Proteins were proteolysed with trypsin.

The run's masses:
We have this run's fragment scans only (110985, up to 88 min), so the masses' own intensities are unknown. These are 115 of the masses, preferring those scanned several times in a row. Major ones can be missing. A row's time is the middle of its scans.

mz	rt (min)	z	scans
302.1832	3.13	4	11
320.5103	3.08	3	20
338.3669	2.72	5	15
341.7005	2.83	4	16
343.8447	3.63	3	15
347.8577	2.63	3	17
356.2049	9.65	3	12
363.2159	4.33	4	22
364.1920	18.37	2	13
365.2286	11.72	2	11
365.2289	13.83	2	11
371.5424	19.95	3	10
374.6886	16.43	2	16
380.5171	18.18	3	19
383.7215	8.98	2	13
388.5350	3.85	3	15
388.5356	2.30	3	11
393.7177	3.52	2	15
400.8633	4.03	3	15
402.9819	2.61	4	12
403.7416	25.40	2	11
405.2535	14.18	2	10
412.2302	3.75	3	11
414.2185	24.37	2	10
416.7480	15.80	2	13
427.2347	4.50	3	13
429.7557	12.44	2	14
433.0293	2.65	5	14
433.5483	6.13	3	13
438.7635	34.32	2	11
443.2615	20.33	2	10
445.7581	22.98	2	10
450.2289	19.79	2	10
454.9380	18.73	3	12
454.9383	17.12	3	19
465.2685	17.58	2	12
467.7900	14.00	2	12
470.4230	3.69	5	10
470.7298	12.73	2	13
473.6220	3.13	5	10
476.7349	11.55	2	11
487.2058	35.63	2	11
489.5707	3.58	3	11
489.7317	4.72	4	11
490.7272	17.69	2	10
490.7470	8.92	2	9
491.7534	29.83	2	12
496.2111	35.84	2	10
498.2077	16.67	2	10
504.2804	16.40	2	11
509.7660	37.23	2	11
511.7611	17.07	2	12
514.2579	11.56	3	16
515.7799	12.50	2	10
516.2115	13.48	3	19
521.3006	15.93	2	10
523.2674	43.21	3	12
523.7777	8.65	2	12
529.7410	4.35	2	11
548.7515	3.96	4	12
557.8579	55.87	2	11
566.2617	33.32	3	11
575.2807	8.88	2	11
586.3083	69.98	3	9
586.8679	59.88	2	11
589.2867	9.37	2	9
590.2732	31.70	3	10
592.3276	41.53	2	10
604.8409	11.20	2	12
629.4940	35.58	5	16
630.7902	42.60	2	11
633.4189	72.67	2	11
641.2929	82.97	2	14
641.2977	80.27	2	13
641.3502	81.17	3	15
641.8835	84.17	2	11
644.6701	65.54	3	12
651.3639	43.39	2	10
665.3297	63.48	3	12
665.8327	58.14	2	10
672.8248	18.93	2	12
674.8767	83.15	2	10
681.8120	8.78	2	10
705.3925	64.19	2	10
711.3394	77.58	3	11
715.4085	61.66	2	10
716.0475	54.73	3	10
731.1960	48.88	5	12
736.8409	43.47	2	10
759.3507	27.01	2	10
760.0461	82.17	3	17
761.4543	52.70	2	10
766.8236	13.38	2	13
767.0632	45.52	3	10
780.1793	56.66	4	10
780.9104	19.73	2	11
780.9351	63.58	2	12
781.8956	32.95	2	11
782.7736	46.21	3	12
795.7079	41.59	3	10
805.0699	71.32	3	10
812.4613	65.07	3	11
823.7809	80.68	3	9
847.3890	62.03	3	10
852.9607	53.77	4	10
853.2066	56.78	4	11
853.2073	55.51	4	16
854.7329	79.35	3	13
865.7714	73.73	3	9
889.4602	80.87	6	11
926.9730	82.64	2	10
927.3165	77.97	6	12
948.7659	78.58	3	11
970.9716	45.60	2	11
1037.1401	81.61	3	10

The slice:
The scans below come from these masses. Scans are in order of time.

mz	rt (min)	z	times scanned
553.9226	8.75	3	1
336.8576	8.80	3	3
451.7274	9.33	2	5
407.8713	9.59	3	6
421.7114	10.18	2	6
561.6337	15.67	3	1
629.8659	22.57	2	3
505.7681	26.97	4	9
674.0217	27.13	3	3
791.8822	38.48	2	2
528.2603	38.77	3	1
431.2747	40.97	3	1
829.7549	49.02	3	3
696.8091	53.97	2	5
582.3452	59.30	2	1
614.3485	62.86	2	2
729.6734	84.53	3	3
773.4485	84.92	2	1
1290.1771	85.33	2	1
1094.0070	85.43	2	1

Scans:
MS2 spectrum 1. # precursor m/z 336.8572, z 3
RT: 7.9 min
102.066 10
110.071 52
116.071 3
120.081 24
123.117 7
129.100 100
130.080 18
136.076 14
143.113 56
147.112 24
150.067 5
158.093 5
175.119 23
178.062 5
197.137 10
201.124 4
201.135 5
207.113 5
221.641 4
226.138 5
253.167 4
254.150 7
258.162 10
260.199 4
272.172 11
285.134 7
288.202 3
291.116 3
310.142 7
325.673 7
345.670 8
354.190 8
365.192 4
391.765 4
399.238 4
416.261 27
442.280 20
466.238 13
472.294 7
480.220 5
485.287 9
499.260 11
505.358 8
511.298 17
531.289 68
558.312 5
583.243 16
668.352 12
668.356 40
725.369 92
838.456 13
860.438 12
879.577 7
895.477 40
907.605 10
What it could be:
  LGLGHN[Deamidated]QIR | 0.99
Matched peaks:
| m/z | ion |
|---|---|
| 110.071 | imm H |
| 158.093 | y1-NH3 |
| 175.119 | y1 |
| 288.202 | y2 |
| 365.192 | int GLGH |
| 399.238 | y3-NH3 |
| 416.261 | y3 |
| 531.289 | y4 |
| 668.352 | y5 |
| 725.369 | y6 |
| 838.456 | y7 |
| 895.477 | y8 |

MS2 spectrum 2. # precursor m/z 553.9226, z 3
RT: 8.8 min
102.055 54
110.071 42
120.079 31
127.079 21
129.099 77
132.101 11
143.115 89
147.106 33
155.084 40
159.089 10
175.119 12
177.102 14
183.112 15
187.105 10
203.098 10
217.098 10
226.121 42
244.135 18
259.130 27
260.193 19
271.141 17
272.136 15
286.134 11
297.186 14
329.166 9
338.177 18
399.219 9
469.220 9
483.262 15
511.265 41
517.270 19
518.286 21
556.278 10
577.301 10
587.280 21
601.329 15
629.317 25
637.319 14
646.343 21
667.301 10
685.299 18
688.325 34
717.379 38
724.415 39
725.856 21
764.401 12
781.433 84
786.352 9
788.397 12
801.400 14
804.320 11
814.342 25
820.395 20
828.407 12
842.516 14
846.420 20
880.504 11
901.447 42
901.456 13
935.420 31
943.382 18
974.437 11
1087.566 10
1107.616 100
What it could be:
  LSHMSEEEAQEELK | 0.99
Matched peaks:
| m/z | ion |
|---|---|
| 102.055 | imm E |
| 110.071 | imm H |
| 183.112 | b2-H2O |
| 260.193 | y2 |
| 338.177 | b3 |
| 469.220 | b4 |
| 518.286 | y4 |
| 629.317 | y5-NH3 |
| 646.343 | y5 |
| 685.299 | b6 |
| 717.379 | y6 |
| 814.342 | b7 |
| 828.407 | y7-H2O |
| 846.420 | y7 |
| 943.382 | b8 |

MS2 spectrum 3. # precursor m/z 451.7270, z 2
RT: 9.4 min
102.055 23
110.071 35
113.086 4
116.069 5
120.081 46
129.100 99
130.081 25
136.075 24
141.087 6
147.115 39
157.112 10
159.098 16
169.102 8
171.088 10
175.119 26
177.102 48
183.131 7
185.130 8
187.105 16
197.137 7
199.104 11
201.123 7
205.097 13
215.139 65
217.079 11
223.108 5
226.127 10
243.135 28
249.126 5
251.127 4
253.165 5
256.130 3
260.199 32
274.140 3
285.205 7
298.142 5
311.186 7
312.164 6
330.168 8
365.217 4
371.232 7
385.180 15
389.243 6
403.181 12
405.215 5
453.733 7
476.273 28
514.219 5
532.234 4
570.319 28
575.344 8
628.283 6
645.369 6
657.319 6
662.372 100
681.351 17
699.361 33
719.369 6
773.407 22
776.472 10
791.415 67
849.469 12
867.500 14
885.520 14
What it could be: not identified

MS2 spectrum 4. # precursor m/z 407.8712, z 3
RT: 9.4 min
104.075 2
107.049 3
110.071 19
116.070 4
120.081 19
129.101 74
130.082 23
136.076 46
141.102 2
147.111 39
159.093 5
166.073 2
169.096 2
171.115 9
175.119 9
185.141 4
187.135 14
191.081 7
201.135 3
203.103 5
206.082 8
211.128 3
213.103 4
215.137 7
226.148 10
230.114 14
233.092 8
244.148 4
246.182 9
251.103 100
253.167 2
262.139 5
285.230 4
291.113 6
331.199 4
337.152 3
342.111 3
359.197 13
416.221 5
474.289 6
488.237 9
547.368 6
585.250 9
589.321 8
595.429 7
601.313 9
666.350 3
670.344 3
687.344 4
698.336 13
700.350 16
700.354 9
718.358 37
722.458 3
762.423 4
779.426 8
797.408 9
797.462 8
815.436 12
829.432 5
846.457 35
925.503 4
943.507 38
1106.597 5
What it could be:
  DYPKEDDLVK | 0.99
Matched peaks:
| m/z | ion |
|---|---|
| 129.101 | y1-H2O |
| 136.076 | imm Y |
| 147.111 | y1 |
| 246.182 | y2 |
| 251.103 | a2 |
| 474.289 | y4 |
| 585.250 | int PKEDD |
| 589.321 | y5 |
| 698.336 | int PKEDDL |
| 700.350 | y6-H2O |
| 718.358 | y6 |
| 829.432 | y7-NH3 |
| 846.457 | y7 |
| 925.503 | y8-H2O |
| 943.507 | y8 |

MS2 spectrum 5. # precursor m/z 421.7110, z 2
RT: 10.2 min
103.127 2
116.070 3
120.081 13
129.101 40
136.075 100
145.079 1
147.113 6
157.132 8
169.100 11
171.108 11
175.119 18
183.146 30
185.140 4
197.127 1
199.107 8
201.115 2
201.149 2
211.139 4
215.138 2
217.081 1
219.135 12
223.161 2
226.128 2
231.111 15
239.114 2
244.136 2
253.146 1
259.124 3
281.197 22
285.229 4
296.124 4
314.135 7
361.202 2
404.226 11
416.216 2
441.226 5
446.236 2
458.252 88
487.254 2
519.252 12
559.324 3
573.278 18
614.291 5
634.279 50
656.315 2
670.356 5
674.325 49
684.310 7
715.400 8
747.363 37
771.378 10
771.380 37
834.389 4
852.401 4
What it could be:
  APTDPWR | 0.99
Matched peaks:
| m/z | ion |
|---|---|
| 175.119 | y1 |
| 296.124 | int PTD-H2O |
| 314.135 | int PTD |
| 361.202 | y2 |
| 441.226 | y3-NH3 |
| 458.252 | y3 |
| 573.278 | y4 |
| 656.315 | y5-H2O |
| 674.325 | y5 |
| 771.378 | y6 |

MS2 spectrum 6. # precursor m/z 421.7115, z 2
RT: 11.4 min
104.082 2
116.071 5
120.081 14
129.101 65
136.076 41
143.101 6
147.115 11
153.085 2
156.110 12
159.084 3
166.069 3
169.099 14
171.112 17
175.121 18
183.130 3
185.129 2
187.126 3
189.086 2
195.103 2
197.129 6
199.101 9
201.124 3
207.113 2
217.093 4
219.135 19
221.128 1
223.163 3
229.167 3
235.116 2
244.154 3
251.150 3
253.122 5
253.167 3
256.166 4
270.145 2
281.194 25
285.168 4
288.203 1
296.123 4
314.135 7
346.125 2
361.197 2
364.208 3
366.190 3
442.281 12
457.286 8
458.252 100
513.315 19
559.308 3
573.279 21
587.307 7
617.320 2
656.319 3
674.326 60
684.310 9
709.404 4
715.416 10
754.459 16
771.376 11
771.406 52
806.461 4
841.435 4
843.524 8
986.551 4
The same precursor as scan 5. Shared peaks include scan 5's y1, y2, y3, y4, y5 and y6.
What it could be:
  APTDPWR | 0.99
Matched peaks:
| m/z | ion |
|---|---|
| 169.099 | b2 |
| 175.121 | y1 |
| 270.145 | b3 |
| 296.123 | int PTD-H2O |
| 314.135 | int PTD |
| 361.197 | y2 |
| 458.252 | y3 |
| 573.279 | y4 |
| 656.319 | y5-H2O |
| 674.326 | y5 |
| 771.376 | y6 |

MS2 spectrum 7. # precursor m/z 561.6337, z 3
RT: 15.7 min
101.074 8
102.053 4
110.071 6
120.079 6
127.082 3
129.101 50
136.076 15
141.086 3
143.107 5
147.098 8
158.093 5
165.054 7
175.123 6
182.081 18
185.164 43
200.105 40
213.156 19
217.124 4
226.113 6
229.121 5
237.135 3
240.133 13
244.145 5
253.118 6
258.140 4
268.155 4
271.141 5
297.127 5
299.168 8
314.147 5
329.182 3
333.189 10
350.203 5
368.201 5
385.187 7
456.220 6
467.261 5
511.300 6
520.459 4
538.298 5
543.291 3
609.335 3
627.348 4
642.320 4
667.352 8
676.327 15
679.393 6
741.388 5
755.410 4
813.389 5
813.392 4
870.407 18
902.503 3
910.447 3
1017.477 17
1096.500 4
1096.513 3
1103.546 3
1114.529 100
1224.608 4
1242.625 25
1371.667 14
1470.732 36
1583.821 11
What it could be:
  VIVEKPFGHDLDSAR | 0.99
Matched peaks:
| m/z | ion |
|---|---|
| 110.071 | imm H |
| 120.079 | imm F |
| 158.093 | y1-NH3 |
| 185.164 | a2 |
| 333.189 | y3 |
| 543.291 | y5-H2O |
| 609.335 | b11-H2O++ |
| 676.327 | y6 |
| 813.389 | y7 |
| 870.407 | y8 |
| 1017.477 | y9 |
| 1096.513 | y10-H2O |
| 1114.529 | y10 |
| 1224.608 | y11-H2O |
| 1242.625 | y11 |
| 1371.667 | y12 |
| 1470.732 | y13 |
| 1583.821 | y14 |

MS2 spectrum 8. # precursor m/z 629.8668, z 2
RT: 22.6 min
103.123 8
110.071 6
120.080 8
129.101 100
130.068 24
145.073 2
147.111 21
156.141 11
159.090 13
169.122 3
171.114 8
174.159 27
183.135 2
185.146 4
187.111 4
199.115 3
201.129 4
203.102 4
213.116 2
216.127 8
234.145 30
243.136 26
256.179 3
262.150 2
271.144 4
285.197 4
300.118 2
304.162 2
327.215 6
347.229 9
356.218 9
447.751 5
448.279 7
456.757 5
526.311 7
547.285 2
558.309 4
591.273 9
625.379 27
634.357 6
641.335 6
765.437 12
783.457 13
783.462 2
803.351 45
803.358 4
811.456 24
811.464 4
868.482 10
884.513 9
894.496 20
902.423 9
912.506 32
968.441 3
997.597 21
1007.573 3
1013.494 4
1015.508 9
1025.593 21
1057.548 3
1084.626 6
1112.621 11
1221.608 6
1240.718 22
What it could be:
  QRAVAVWTLSK | 0.98
Matched peaks:
| m/z | ion |
|---|---|
| 129.101 | y1-H2O |
| 147.111 | y1 |
| 159.090 | imm W |
| 234.145 | y2 |
| 327.215 | int RAV |
| 347.229 | y3 |
| 447.751 | b8-H2O++ |
| 448.279 | y4 |
| 456.757 | b8++ |
| 526.311 | b5 |
| 625.379 | b6 |
| 634.357 | y5 |
| 783.462 | a7 |
| 811.456 | b7 |
| 884.513 | a8 |
| 894.496 | b8-H2O |
| 912.506 | b8 |
| 997.597 | a9 |
| 1007.573 | b9-H2O |
| 1025.593 | b9 |
| 1084.626 | a10 |
| 1112.621 | b10 |

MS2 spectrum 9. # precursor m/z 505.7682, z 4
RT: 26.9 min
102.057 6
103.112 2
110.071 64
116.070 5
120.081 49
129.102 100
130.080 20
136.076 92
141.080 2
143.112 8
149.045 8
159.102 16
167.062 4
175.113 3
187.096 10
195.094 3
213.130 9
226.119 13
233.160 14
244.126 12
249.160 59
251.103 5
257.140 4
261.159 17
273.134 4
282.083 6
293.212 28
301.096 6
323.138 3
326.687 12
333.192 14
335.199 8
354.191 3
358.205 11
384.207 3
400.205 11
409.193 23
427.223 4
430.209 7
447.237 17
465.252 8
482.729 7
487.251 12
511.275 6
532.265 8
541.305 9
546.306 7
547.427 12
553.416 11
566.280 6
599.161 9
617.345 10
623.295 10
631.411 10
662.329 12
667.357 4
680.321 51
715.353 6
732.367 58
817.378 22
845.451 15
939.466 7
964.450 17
What it could be:
  KDDKPLFLVFHGGSGSSTK | 0.99
Matched peaks:
| m/z | ion |
|---|---|
| 110.071 | imm H |
| 116.070 | y2-NH3++ |
| 120.081 | imm F |
| 129.102 | y1-H2O |
| 226.119 | b2-H2O |
| 244.126 | b2 |
| 273.134 | y9+++ |
| 335.199 | y3 |
| 409.193 | y9++ |
| 482.729 | y10++ |
| 487.251 | b4 |
| 532.265 | y11++ |
| 566.280 | y6 |
| 623.295 | y7 |
| 662.329 | y13++ |
| 680.321 | y8 |
| 817.378 | y9 |
| 964.450 | y10 |
Another precursor seems to contribute: YIDAVNWK/2 at m/z 504.76, with y2 333.192, y3 447.237, y4 546.306, y6 732.367, y7 845.451

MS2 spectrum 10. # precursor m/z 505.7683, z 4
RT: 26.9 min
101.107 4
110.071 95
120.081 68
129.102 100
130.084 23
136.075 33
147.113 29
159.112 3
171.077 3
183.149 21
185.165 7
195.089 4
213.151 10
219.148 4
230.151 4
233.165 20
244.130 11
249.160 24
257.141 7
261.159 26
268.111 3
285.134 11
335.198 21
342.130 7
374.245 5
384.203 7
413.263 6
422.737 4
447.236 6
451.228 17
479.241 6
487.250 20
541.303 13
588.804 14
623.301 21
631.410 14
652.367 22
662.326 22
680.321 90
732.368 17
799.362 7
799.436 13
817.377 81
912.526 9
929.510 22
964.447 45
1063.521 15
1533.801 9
Same precursor as scan 9 and at about the same time. Shared peaks include scan 9's b2, b4, y3, y7, y8, y9, y10 and y13++.
What it could be:
  KDDKPLFLVFHGGSGSSTK | 0.99
Matched peaks:
| m/z | ion |
|---|---|
| 101.107 | a1 |
| 110.071 | imm H |
| 120.081 | imm F |
| 129.102 | y1-H2O |
| 130.084 | y1-NH3 |
| 147.113 | y1 |
| 171.077 | b3-H2O++ |
| 195.089 | int HG |
| 230.151 | y2-H2O |
| 233.165 | int LF-CO |
| 244.130 | b2 |
| 257.141 | int FH-CO |
| 261.159 | int LF |
| 285.134 | int FH |
| 335.198 | y3 |
| 342.130 | b3-NH3 |
| 374.245 | int LFL |
| 384.203 | int VFH |
| 422.737 | b7++ |
| 479.241 | y5 |
| 487.250 | b4 |
| 588.804 | y12++ |
| 623.301 | y7 |
| 662.326 | y13++ |
| 680.321 | y8 |
| 799.362 | y9-H2O |
| 817.377 | y9 |
| 964.447 | y10 |
| 1063.521 | y11 |
| 1533.801 | y15 |

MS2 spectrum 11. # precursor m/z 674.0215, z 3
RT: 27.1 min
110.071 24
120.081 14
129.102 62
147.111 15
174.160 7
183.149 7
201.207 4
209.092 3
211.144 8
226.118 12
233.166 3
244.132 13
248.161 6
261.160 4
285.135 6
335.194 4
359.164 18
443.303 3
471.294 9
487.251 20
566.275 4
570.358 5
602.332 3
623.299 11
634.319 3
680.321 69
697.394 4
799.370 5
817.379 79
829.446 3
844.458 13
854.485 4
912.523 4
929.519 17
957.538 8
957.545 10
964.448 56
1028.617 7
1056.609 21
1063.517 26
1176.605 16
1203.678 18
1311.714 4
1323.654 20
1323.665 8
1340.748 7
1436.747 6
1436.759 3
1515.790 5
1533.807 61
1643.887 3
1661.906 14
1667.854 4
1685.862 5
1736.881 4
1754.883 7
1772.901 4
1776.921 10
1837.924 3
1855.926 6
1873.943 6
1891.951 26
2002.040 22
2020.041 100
The same neutral mass as scan 9, in a different charge state and at about the same time. Recurring here: scan 9's b2, b4, y3, y6, y7, y8, y9 and y10.
What it could be:
  KDDKPLFLVFHGGSGSSTK | 0.99
Matched peaks:
| m/z | ion |
|---|---|
| 110.071 | imm H |
| 120.081 | imm F |
| 129.102 | y1-H2O |
| 147.111 | y1 |
| 183.149 | int PL-CO |
| 211.144 | int PL |
| 226.118 | b2-H2O |
| 233.166 | int LF-CO |
| 244.132 | b2 |
| 248.161 | y2 |
| 261.160 | int LF |
| 285.135 | int FH |
| 335.194 | y3 |
| 471.294 | int PLFL |
| 487.251 | b4 |
| 566.275 | y6 |
| 623.299 | y7 |
| 680.321 | y8 |
| 697.394 | b6 |
| 799.370 | y9-H2O |
| 817.379 | y9 |
| 844.458 | b7 |
| 957.538 | b8 |
| 964.448 | y10 |
| 1028.617 | a9 |
| 1056.609 | b9 |
| 1063.517 | y11 |
| 1176.605 | y12 |
| 1203.678 | b10 |
| 1323.665 | y13 |
| 1340.748 | b11 |
| 1436.759 | y14 |
| 1515.790 | y15-H2O |
| 1533.807 | y15 |
| 1643.887 | y16-H2O |
| 1661.906 | y16 |
| 1667.854 | b16-H2O |
| 1685.862 | b16 |
| 1754.883 | b17-H2O |
| 1772.901 | b17 |
| 1776.921 | y17 |
| 1855.926 | b18-H2O |
| 1873.943 | b18 |
| 1891.951 | y18 |
| 2020.041 | p |

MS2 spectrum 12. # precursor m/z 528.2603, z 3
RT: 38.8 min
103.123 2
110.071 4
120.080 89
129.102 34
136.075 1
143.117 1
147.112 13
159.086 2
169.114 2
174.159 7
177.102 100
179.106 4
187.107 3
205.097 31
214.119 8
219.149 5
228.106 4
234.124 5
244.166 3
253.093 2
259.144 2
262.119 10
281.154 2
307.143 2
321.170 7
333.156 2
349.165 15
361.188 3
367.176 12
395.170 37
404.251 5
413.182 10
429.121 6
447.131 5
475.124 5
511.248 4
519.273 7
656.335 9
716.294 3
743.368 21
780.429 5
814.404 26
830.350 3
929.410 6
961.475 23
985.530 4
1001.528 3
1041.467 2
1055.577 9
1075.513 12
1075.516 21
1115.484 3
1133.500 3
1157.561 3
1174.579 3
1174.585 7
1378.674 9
What it could be:
  GFGFVNFASHDSAVK | 0.99
Matched peaks:
| m/z | ion |
|---|---|
| 110.071 | imm H |
| 120.080 | imm F |
| 129.102 | y1-H2O |
| 147.112 | y1 |
| 177.102 | a2 |
| 205.097 | b2 |
| 214.119 | int VN |
| 234.124 | a3 |
| 253.093 | int HD |
| 262.119 | b3 |
| 333.156 | int NFA |
| 361.188 | int FVN |
| 404.251 | y4 |
| 519.273 | y5 |
| 656.335 | y6 |
| 743.368 | y7 |
| 814.404 | y8 |
| 961.475 | y9 |
| 1075.516 | y10 |
| 1157.561 | y11-NH3 |
| 1174.585 | y11 |
| 1378.674 | y13 |

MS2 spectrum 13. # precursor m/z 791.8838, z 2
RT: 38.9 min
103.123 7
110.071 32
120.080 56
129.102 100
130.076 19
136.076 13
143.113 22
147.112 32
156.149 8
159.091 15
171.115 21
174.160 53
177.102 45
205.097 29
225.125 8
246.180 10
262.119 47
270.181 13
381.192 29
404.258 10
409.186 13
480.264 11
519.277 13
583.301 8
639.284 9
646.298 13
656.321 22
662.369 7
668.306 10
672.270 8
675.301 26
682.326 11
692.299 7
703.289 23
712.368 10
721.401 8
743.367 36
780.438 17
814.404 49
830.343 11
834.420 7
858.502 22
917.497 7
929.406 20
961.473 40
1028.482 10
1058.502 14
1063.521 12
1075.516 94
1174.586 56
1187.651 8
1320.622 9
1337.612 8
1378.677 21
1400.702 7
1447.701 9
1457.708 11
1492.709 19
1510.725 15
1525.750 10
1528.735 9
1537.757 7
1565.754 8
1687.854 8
The same neutral mass as scan 12, in a different charge state and at about the same time. The peaks in common include scan 12's y1, y5, y7, y8, y9, y10, y11 and y13.
What it could be:
  GFGFVNFASHDSAVK | 0.99
Matched peaks:
| m/z | ion |
|---|---|
| 110.071 | imm H |
| 120.080 | imm F |
| 129.102 | y1-H2O |
| 147.112 | y1 |
| 177.102 | a2 |
| 205.097 | b2 |
| 246.180 | y2 |
| 262.119 | b3 |
| 381.192 | a4 |
| 409.186 | b4 |
| 519.277 | y5 |
| 743.367 | y7 |
| 814.404 | y8 |
| 961.473 | y9 |
| 1058.502 | y10-NH3 |
| 1075.516 | y10 |
| 1174.586 | y11 |
| 1378.677 | y13 |
| 1525.750 | y14 |

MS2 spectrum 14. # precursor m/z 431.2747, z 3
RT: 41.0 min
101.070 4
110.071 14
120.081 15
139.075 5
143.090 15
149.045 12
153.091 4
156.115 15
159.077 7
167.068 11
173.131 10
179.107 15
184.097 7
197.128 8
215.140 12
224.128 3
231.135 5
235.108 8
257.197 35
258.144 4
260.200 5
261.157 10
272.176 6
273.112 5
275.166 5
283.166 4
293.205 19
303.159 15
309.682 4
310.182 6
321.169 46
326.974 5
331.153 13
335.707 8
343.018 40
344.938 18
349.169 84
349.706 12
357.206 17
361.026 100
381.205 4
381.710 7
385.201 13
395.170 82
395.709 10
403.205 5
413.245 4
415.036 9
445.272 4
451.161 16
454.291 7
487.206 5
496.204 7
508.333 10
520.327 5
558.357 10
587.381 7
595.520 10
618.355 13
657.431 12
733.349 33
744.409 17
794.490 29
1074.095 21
What it could be:
  ASLLIHVLVAQK | 0.90
Matched peaks:
| m/z | ion |
|---|---|
| 101.070 | imm Q |
| 110.071 | imm H |
| 159.077 | b2 |
| 258.144 | y2-NH3 |
| 454.291 | y8++ |
| 558.357 | y5 |
| 657.431 | y6 |
| 794.490 | y7 |

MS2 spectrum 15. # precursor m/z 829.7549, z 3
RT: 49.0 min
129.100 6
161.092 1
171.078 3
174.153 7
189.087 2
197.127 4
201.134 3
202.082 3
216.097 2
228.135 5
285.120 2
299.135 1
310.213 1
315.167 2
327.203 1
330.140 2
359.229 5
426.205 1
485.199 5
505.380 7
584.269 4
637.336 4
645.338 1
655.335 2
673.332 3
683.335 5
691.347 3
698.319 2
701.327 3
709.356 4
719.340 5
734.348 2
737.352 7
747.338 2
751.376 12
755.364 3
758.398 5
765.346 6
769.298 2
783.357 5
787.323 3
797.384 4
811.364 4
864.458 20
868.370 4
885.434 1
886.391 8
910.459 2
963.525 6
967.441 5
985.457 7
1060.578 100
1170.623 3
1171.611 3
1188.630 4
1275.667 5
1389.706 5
What it could be:
  STNPNSADVVLNSQPVLNYDALR | 0.99
Matched peaks:
| m/z | ion |
|---|---|
| 161.092 | a2 |
| 171.078 | b2-H2O |
| 189.087 | b2 |
| 197.127 | int PV |
| 202.082 | int NS |
| 216.097 | int TN |
| 228.135 | int LN |
| 285.120 | b3-H2O |
| 299.135 | int PNS |
| 310.213 | int PVL |
| 315.167 | int LNS |
| 327.203 | int VLN |
| 330.140 | int NSQ |
| 485.199 | int PNSAD |
| 584.269 | int PNSADV |
| 637.336 | y5 |
| 734.348 | y6-NH3 |
| 751.376 | y6 |
| 787.323 | b8 |
| 864.458 | y7 |
| 886.391 | b9 |
| 963.525 | y8 |
| 967.441 | b10-H2O |
| 985.457 | b10 |
| 1060.578 | y9 |
| 1170.623 | y10-H2O |
| 1171.611 | y10-NH3 |
| 1188.630 | y10 |
| 1275.667 | y11 |
| 1389.706 | y12 |

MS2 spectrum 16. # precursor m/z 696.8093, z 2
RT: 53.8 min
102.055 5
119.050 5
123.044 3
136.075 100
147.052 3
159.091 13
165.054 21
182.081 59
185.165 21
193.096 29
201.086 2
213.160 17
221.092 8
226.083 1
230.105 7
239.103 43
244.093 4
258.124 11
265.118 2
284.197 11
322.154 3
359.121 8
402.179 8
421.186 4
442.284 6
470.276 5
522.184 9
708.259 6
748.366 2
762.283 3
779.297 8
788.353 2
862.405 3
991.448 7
What it could be:
  LVAWYDNEYGY | 0.99
Matched peaks:
| m/z | ion |
|---|---|
| 102.055 | imm E |
| 136.075 | imm Y |
| 159.091 | imm W |
| 182.081 | y1 |
| 185.165 | a2 |
| 213.160 | b2 |
| 221.092 | y2-H2O |
| 226.083 | int NE-H2O |
| 239.103 | y2 |
| 244.093 | int NE |
| 258.124 | int AW |
| 284.197 | b3 |
| 359.121 | int DNE |
| 421.186 | int AWY |
| 442.284 | a4 |
| 470.276 | b4 |
| 522.184 | int YDNE |
| 748.366 | b6 |
| 862.405 | b7 |
| 991.448 | b8 |

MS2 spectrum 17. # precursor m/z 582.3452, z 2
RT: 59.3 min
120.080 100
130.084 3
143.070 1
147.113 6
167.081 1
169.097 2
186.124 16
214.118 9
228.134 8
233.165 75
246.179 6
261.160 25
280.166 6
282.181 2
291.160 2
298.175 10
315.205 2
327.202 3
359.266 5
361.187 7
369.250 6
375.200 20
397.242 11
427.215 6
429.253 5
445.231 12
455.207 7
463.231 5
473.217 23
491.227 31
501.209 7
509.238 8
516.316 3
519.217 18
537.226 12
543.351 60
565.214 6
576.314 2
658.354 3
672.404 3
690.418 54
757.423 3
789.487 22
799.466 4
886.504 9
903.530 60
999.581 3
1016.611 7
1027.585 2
What it could be:
  FLNVFPSLVK | 0.99
Matched peaks:
| m/z | ion |
|---|---|
| 120.080 | imm F |
| 130.084 | y1-NH3 |
| 147.113 | y1 |
| 186.124 | int NV-CO |
| 214.118 | int NV |
| 228.134 | int LN |
| 233.165 | a2 |
| 246.179 | y2 |
| 261.160 | b2 |
| 280.166 | int PSL-H2O |
| 298.175 | int PSL |
| 327.202 | int LNV |
| 359.266 | y3 |
| 361.187 | int NVF |
| 375.200 | b3 |
| 397.242 | int PSLV |
| 543.351 | y5 |
| 672.404 | y6-H2O |
| 690.418 | y6 |
| 789.487 | y7 |
| 886.504 | y8-NH3 |
| 903.530 | y8 |
| 1016.611 | y9 |

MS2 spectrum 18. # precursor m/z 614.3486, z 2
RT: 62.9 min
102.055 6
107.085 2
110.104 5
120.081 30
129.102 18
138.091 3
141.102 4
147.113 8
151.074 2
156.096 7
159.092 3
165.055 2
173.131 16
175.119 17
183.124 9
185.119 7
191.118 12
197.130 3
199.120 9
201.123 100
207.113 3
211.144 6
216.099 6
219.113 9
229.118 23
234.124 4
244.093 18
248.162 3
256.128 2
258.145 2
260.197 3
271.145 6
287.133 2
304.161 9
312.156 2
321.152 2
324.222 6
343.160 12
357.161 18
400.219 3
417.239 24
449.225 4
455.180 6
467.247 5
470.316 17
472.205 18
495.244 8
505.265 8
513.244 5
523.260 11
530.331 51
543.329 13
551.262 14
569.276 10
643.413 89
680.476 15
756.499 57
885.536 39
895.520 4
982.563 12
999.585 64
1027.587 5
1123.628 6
What it could be:
  DLNELLLLER | 0.99
Matched peaks:
| m/z | ion |
|---|---|
| 102.055 | imm E |
| 175.119 | y1 |
| 201.123 | a2 |
| 216.099 | int NE-CO |
| 229.118 | b2 |
| 244.093 | int NE |
| 287.133 | y2-NH3 |
| 304.161 | y2 |
| 343.160 | b3 |
| 400.219 | y3-NH3 |
| 417.239 | y3 |
| 455.180 | b4-NH3 |
| 472.205 | b4 |
| 530.331 | y4 |
| 643.413 | y5 |
| 756.499 | y6 |
| 885.536 | y7 |
| 982.563 | y8-NH3 |
| 999.585 | y8 |

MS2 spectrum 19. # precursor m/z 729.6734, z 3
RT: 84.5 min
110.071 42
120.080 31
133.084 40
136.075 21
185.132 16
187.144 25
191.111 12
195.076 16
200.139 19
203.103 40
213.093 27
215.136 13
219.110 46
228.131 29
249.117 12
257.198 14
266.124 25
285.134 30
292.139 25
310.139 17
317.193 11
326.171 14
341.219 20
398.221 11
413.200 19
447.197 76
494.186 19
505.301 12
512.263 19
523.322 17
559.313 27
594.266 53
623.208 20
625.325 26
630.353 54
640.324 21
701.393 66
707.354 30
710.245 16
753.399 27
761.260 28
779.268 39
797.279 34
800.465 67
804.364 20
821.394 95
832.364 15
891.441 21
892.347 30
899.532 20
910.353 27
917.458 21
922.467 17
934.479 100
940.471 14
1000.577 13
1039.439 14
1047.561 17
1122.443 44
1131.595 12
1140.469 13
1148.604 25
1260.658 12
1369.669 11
What it could be:
  MSQM[Oxidation]ESSIETIINIFHQY | 0.65
  M[Oxidation]SQMESSIETIINIFHQY | 0.30
Positional isomers that this scan does not fully resolve.
Matched peaks, taking the likeliest candidate:
| m/z | ion |
|---|---|
| 110.071 | imm H |
| 120.080 | imm F |
| 136.075 | imm Y |
| 266.124 | int HQ |
| 285.134 | int FH |
| 310.139 | y2 |
| 341.219 | int IIN |
| 398.221 | int IFH |
| 447.197 | y3 |
| 512.263 | int NIFH |
| 594.266 | y4 |
| 623.208 | b5 |
| 707.354 | y5 |
| 710.245 | b6 |
| 779.268 | b7-H2O |
| 797.279 | b7 |
| 804.364 | y6-NH3 |
| 821.394 | y6 |
| 892.347 | b8-H2O |
| 910.353 | b8 |
| 917.458 | y7-NH3 |
| 934.479 | y7 |
| 1047.561 | y8 |
| 1122.443 | b10-H2O |
| 1131.595 | y9-NH3 |
| 1140.469 | b10 |
| 1148.604 | y9 |

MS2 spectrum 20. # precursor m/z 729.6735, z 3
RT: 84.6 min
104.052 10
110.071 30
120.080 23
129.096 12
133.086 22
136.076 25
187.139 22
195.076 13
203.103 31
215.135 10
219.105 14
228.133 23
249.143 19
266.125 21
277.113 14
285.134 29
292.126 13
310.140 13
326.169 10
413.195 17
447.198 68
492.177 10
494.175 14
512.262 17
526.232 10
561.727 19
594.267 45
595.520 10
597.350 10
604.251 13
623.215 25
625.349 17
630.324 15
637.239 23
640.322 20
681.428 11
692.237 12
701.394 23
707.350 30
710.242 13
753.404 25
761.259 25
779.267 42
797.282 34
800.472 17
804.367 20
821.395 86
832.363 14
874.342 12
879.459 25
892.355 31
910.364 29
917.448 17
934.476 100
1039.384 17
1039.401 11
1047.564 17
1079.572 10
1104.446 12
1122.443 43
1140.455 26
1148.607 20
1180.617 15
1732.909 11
What it could be:
  M[Oxidation]SQMESSIETIINIFHQY | 0.60
  MSQM[Oxidation]ESSIETIINIFHQY | 0.35
Positional isomers that this scan does not fully resolve.
Matched peaks, taking the likeliest candidate:
| m/z | ion |
|---|---|
| 104.052 | imm M |
| 110.071 | imm H |
| 120.080 | imm F |
| 136.076 | imm Y |
| 228.133 | int IN |
| 266.125 | int HQ |
| 285.134 | int FH |
| 310.140 | y2 |
| 413.195 | int FHQ |
| 447.198 | y3 |
| 494.175 | b4 |
| 512.262 | int NIFH |
| 594.267 | y4 |
| 623.215 | b5 |
| 630.324 | y10-H2O++ |
| 692.237 | b6-H2O |
| 707.350 | y5 |
| 710.242 | b6 |
| 779.267 | b7-H2O |
| 797.282 | b7 |
| 804.367 | y6-NH3 |
| 821.395 | y6 |
| 892.355 | b8-H2O |
| 910.364 | b8 |
| 917.448 | y7-NH3 |
| 934.476 | y7 |
| 1039.401 | b9 |
| 1047.564 | y8 |
| 1122.443 | b10-H2O |
| 1140.455 | b10 |
| 1148.607 | y9 |

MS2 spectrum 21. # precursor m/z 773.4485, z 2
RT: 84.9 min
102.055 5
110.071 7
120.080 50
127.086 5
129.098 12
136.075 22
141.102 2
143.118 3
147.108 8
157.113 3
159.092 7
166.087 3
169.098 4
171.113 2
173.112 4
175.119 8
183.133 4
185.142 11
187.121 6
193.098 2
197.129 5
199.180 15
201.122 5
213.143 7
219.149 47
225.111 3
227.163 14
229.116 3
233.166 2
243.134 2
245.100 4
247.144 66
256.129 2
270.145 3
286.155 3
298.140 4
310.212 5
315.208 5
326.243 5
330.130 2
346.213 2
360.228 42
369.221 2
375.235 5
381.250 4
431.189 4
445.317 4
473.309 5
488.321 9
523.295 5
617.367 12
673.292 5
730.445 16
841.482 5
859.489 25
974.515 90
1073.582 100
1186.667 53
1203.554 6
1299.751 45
What it could be:
  FVLLVDEIEILSR | 0.99
Matched peaks:
| m/z | ion |
|---|---|
| 102.055 | imm E |
| 120.080 | imm F |
| 175.119 | y1 |
| 201.122 | int LS |
| 219.149 | a2 |
| 243.134 | int EI |
| 247.144 | b2 |
| 326.243 | int VLL |
| 360.228 | b3 |
| 375.235 | y3 |
| 445.317 | a4 |
| 473.309 | b4 |
| 488.321 | y4 |
| 617.367 | y5 |
| 730.445 | y6 |
| 841.482 | y7-H2O |
| 859.489 | y7 |
| 974.515 | y8 |
| 1073.582 | y9 |
| 1186.667 | y10 |
| 1299.751 | y11 |

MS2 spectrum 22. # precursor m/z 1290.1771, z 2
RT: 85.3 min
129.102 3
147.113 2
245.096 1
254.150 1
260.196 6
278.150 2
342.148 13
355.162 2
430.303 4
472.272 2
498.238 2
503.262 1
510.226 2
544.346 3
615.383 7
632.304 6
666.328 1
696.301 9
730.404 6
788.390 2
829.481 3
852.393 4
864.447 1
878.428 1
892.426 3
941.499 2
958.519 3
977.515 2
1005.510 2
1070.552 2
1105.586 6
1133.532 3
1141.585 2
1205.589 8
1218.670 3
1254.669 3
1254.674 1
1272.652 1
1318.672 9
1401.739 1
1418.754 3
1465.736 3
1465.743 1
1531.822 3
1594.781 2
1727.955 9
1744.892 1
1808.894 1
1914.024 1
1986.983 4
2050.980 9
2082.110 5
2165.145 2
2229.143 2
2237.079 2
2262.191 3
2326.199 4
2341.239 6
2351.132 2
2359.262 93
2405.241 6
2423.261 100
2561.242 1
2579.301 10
What it could be:
  GVPPM[Oxidation]PAGEPVLEAIFEVDANGILK | 0.99
Matched peaks:
| m/z | ion |
|---|---|
| 129.102 | a2 |
| 147.113 | y1 |
| 245.096 | int PM[Oxidation] |
| 254.150 | b3 |
| 260.196 | y2 |
| 342.148 | int PPM[Oxidation] |
| 355.162 | int PAGE |
| 430.303 | y4 |
| 498.238 | b5 |
| 544.346 | y5 |
| 615.383 | y6 |
| 666.328 | b7 |
| 730.404 | y7 |
| 788.390 | b9-CH4SO |
| 829.481 | y8 |
| 852.393 | b9 |
| 941.499 | y9-NH3 |
| 958.519 | y9 |
| 1105.586 | y10 |
| 1218.670 | y11 |
| 1401.739 | y13-NH3 |
| 1418.754 | y13 |
| 1531.822 | y14 |
| 1727.955 | y16 |
| 1914.024 | y18 |
| 2082.110 | y20 |
| 2165.145 | y21-CH4SO |
| 2229.143 | y21 |
| 2262.191 | y22-CH4SO |
| 2326.199 | y22 |
| 2359.262 | y23-CH4SO |
| 2405.241 | y23-H2O |
| 2423.261 | y23 |

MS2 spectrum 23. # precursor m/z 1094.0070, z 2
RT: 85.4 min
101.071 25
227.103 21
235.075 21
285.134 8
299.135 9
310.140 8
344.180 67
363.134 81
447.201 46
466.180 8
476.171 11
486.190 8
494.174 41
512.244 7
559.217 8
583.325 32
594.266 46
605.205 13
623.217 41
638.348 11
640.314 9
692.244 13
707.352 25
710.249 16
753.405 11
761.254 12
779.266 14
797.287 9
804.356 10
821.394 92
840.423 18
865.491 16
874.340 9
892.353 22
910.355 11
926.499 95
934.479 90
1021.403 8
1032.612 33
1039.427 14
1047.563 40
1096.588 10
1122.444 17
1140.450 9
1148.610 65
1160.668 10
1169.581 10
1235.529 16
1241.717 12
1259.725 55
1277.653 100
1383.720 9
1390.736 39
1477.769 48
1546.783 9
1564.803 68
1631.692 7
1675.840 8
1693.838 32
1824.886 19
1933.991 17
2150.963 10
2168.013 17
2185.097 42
What it could be:
  M[Oxidation]SQMESSIETIINIFHQY | 0.98
Matched peaks:
| m/z | ion |
|---|---|
| 101.071 | imm Q |
| 235.075 | b2 |
| 285.134 | int FH |
| 299.135 | b3-CH4SO |
| 310.140 | y2 |
| 344.180 | int IET |
| 363.134 | b3 |
| 447.201 | y3 |
| 466.180 | a4 |
| 494.174 | b4 |
| 559.217 | b5-CH4SO |
| 594.266 | y4 |
| 605.205 | b5-H2O |
| 623.217 | b5 |
| 692.244 | b6-H2O |
| 707.352 | y5 |
| 710.249 | b6 |
| 779.266 | b7-H2O |
| 797.287 | b7 |
| 821.394 | y6 |
| 892.353 | b8-H2O |
| 934.479 | y7 |
| 1021.403 | b9-H2O |
| 1047.563 | y8 |
| 1122.444 | b10-H2O |
| 1140.450 | b10 |
| 1148.610 | y9 |
| 1235.529 | b11-H2O |
| 1277.653 | y10 |
| 1390.736 | y11 |
| 1477.769 | y12 |
| 1546.783 | y13-H2O |
| 1564.803 | y13 |
| 1675.840 | y14-H2O |
| 1693.838 | y14 |
| 1824.886 | y15 |

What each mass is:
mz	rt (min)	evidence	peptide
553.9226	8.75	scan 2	LSHMSEEEAQEELK
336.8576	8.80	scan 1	LGLGHN[Deamidated]QIR
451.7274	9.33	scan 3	unassigned
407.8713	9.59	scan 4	DYPKEDDLVK
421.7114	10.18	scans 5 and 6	APTDPWR
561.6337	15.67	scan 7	VIVEKPFGHDLDSAR
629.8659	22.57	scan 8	QRAVAVWTLSK
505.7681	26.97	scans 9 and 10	KDDKPLFLVFHGGSGSSTK
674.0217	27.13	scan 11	KDDKPLFLVFHGGSGSSTK
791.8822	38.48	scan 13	GFGFVNFASHDSAVK
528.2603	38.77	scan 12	GFGFVNFASHDSAVK
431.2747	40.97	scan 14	ASLLIHVLVAQK
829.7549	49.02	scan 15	STNPNSADVVLNSQPVLNYDALR
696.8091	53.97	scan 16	LVAWYDNEYGY
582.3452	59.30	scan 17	FLNVFPSLVK
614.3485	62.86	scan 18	DLNELLLLER
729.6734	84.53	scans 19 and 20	MSQM[Oxidation]ESSIETIINIFHQY (site uncertain)
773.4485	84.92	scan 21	FVLLVDEIEILSR
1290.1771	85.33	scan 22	GVPPM[Oxidation]PAGEPVLEAIFEVDANGILK
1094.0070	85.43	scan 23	M[Oxidation]SQMESSIETIINIFHQY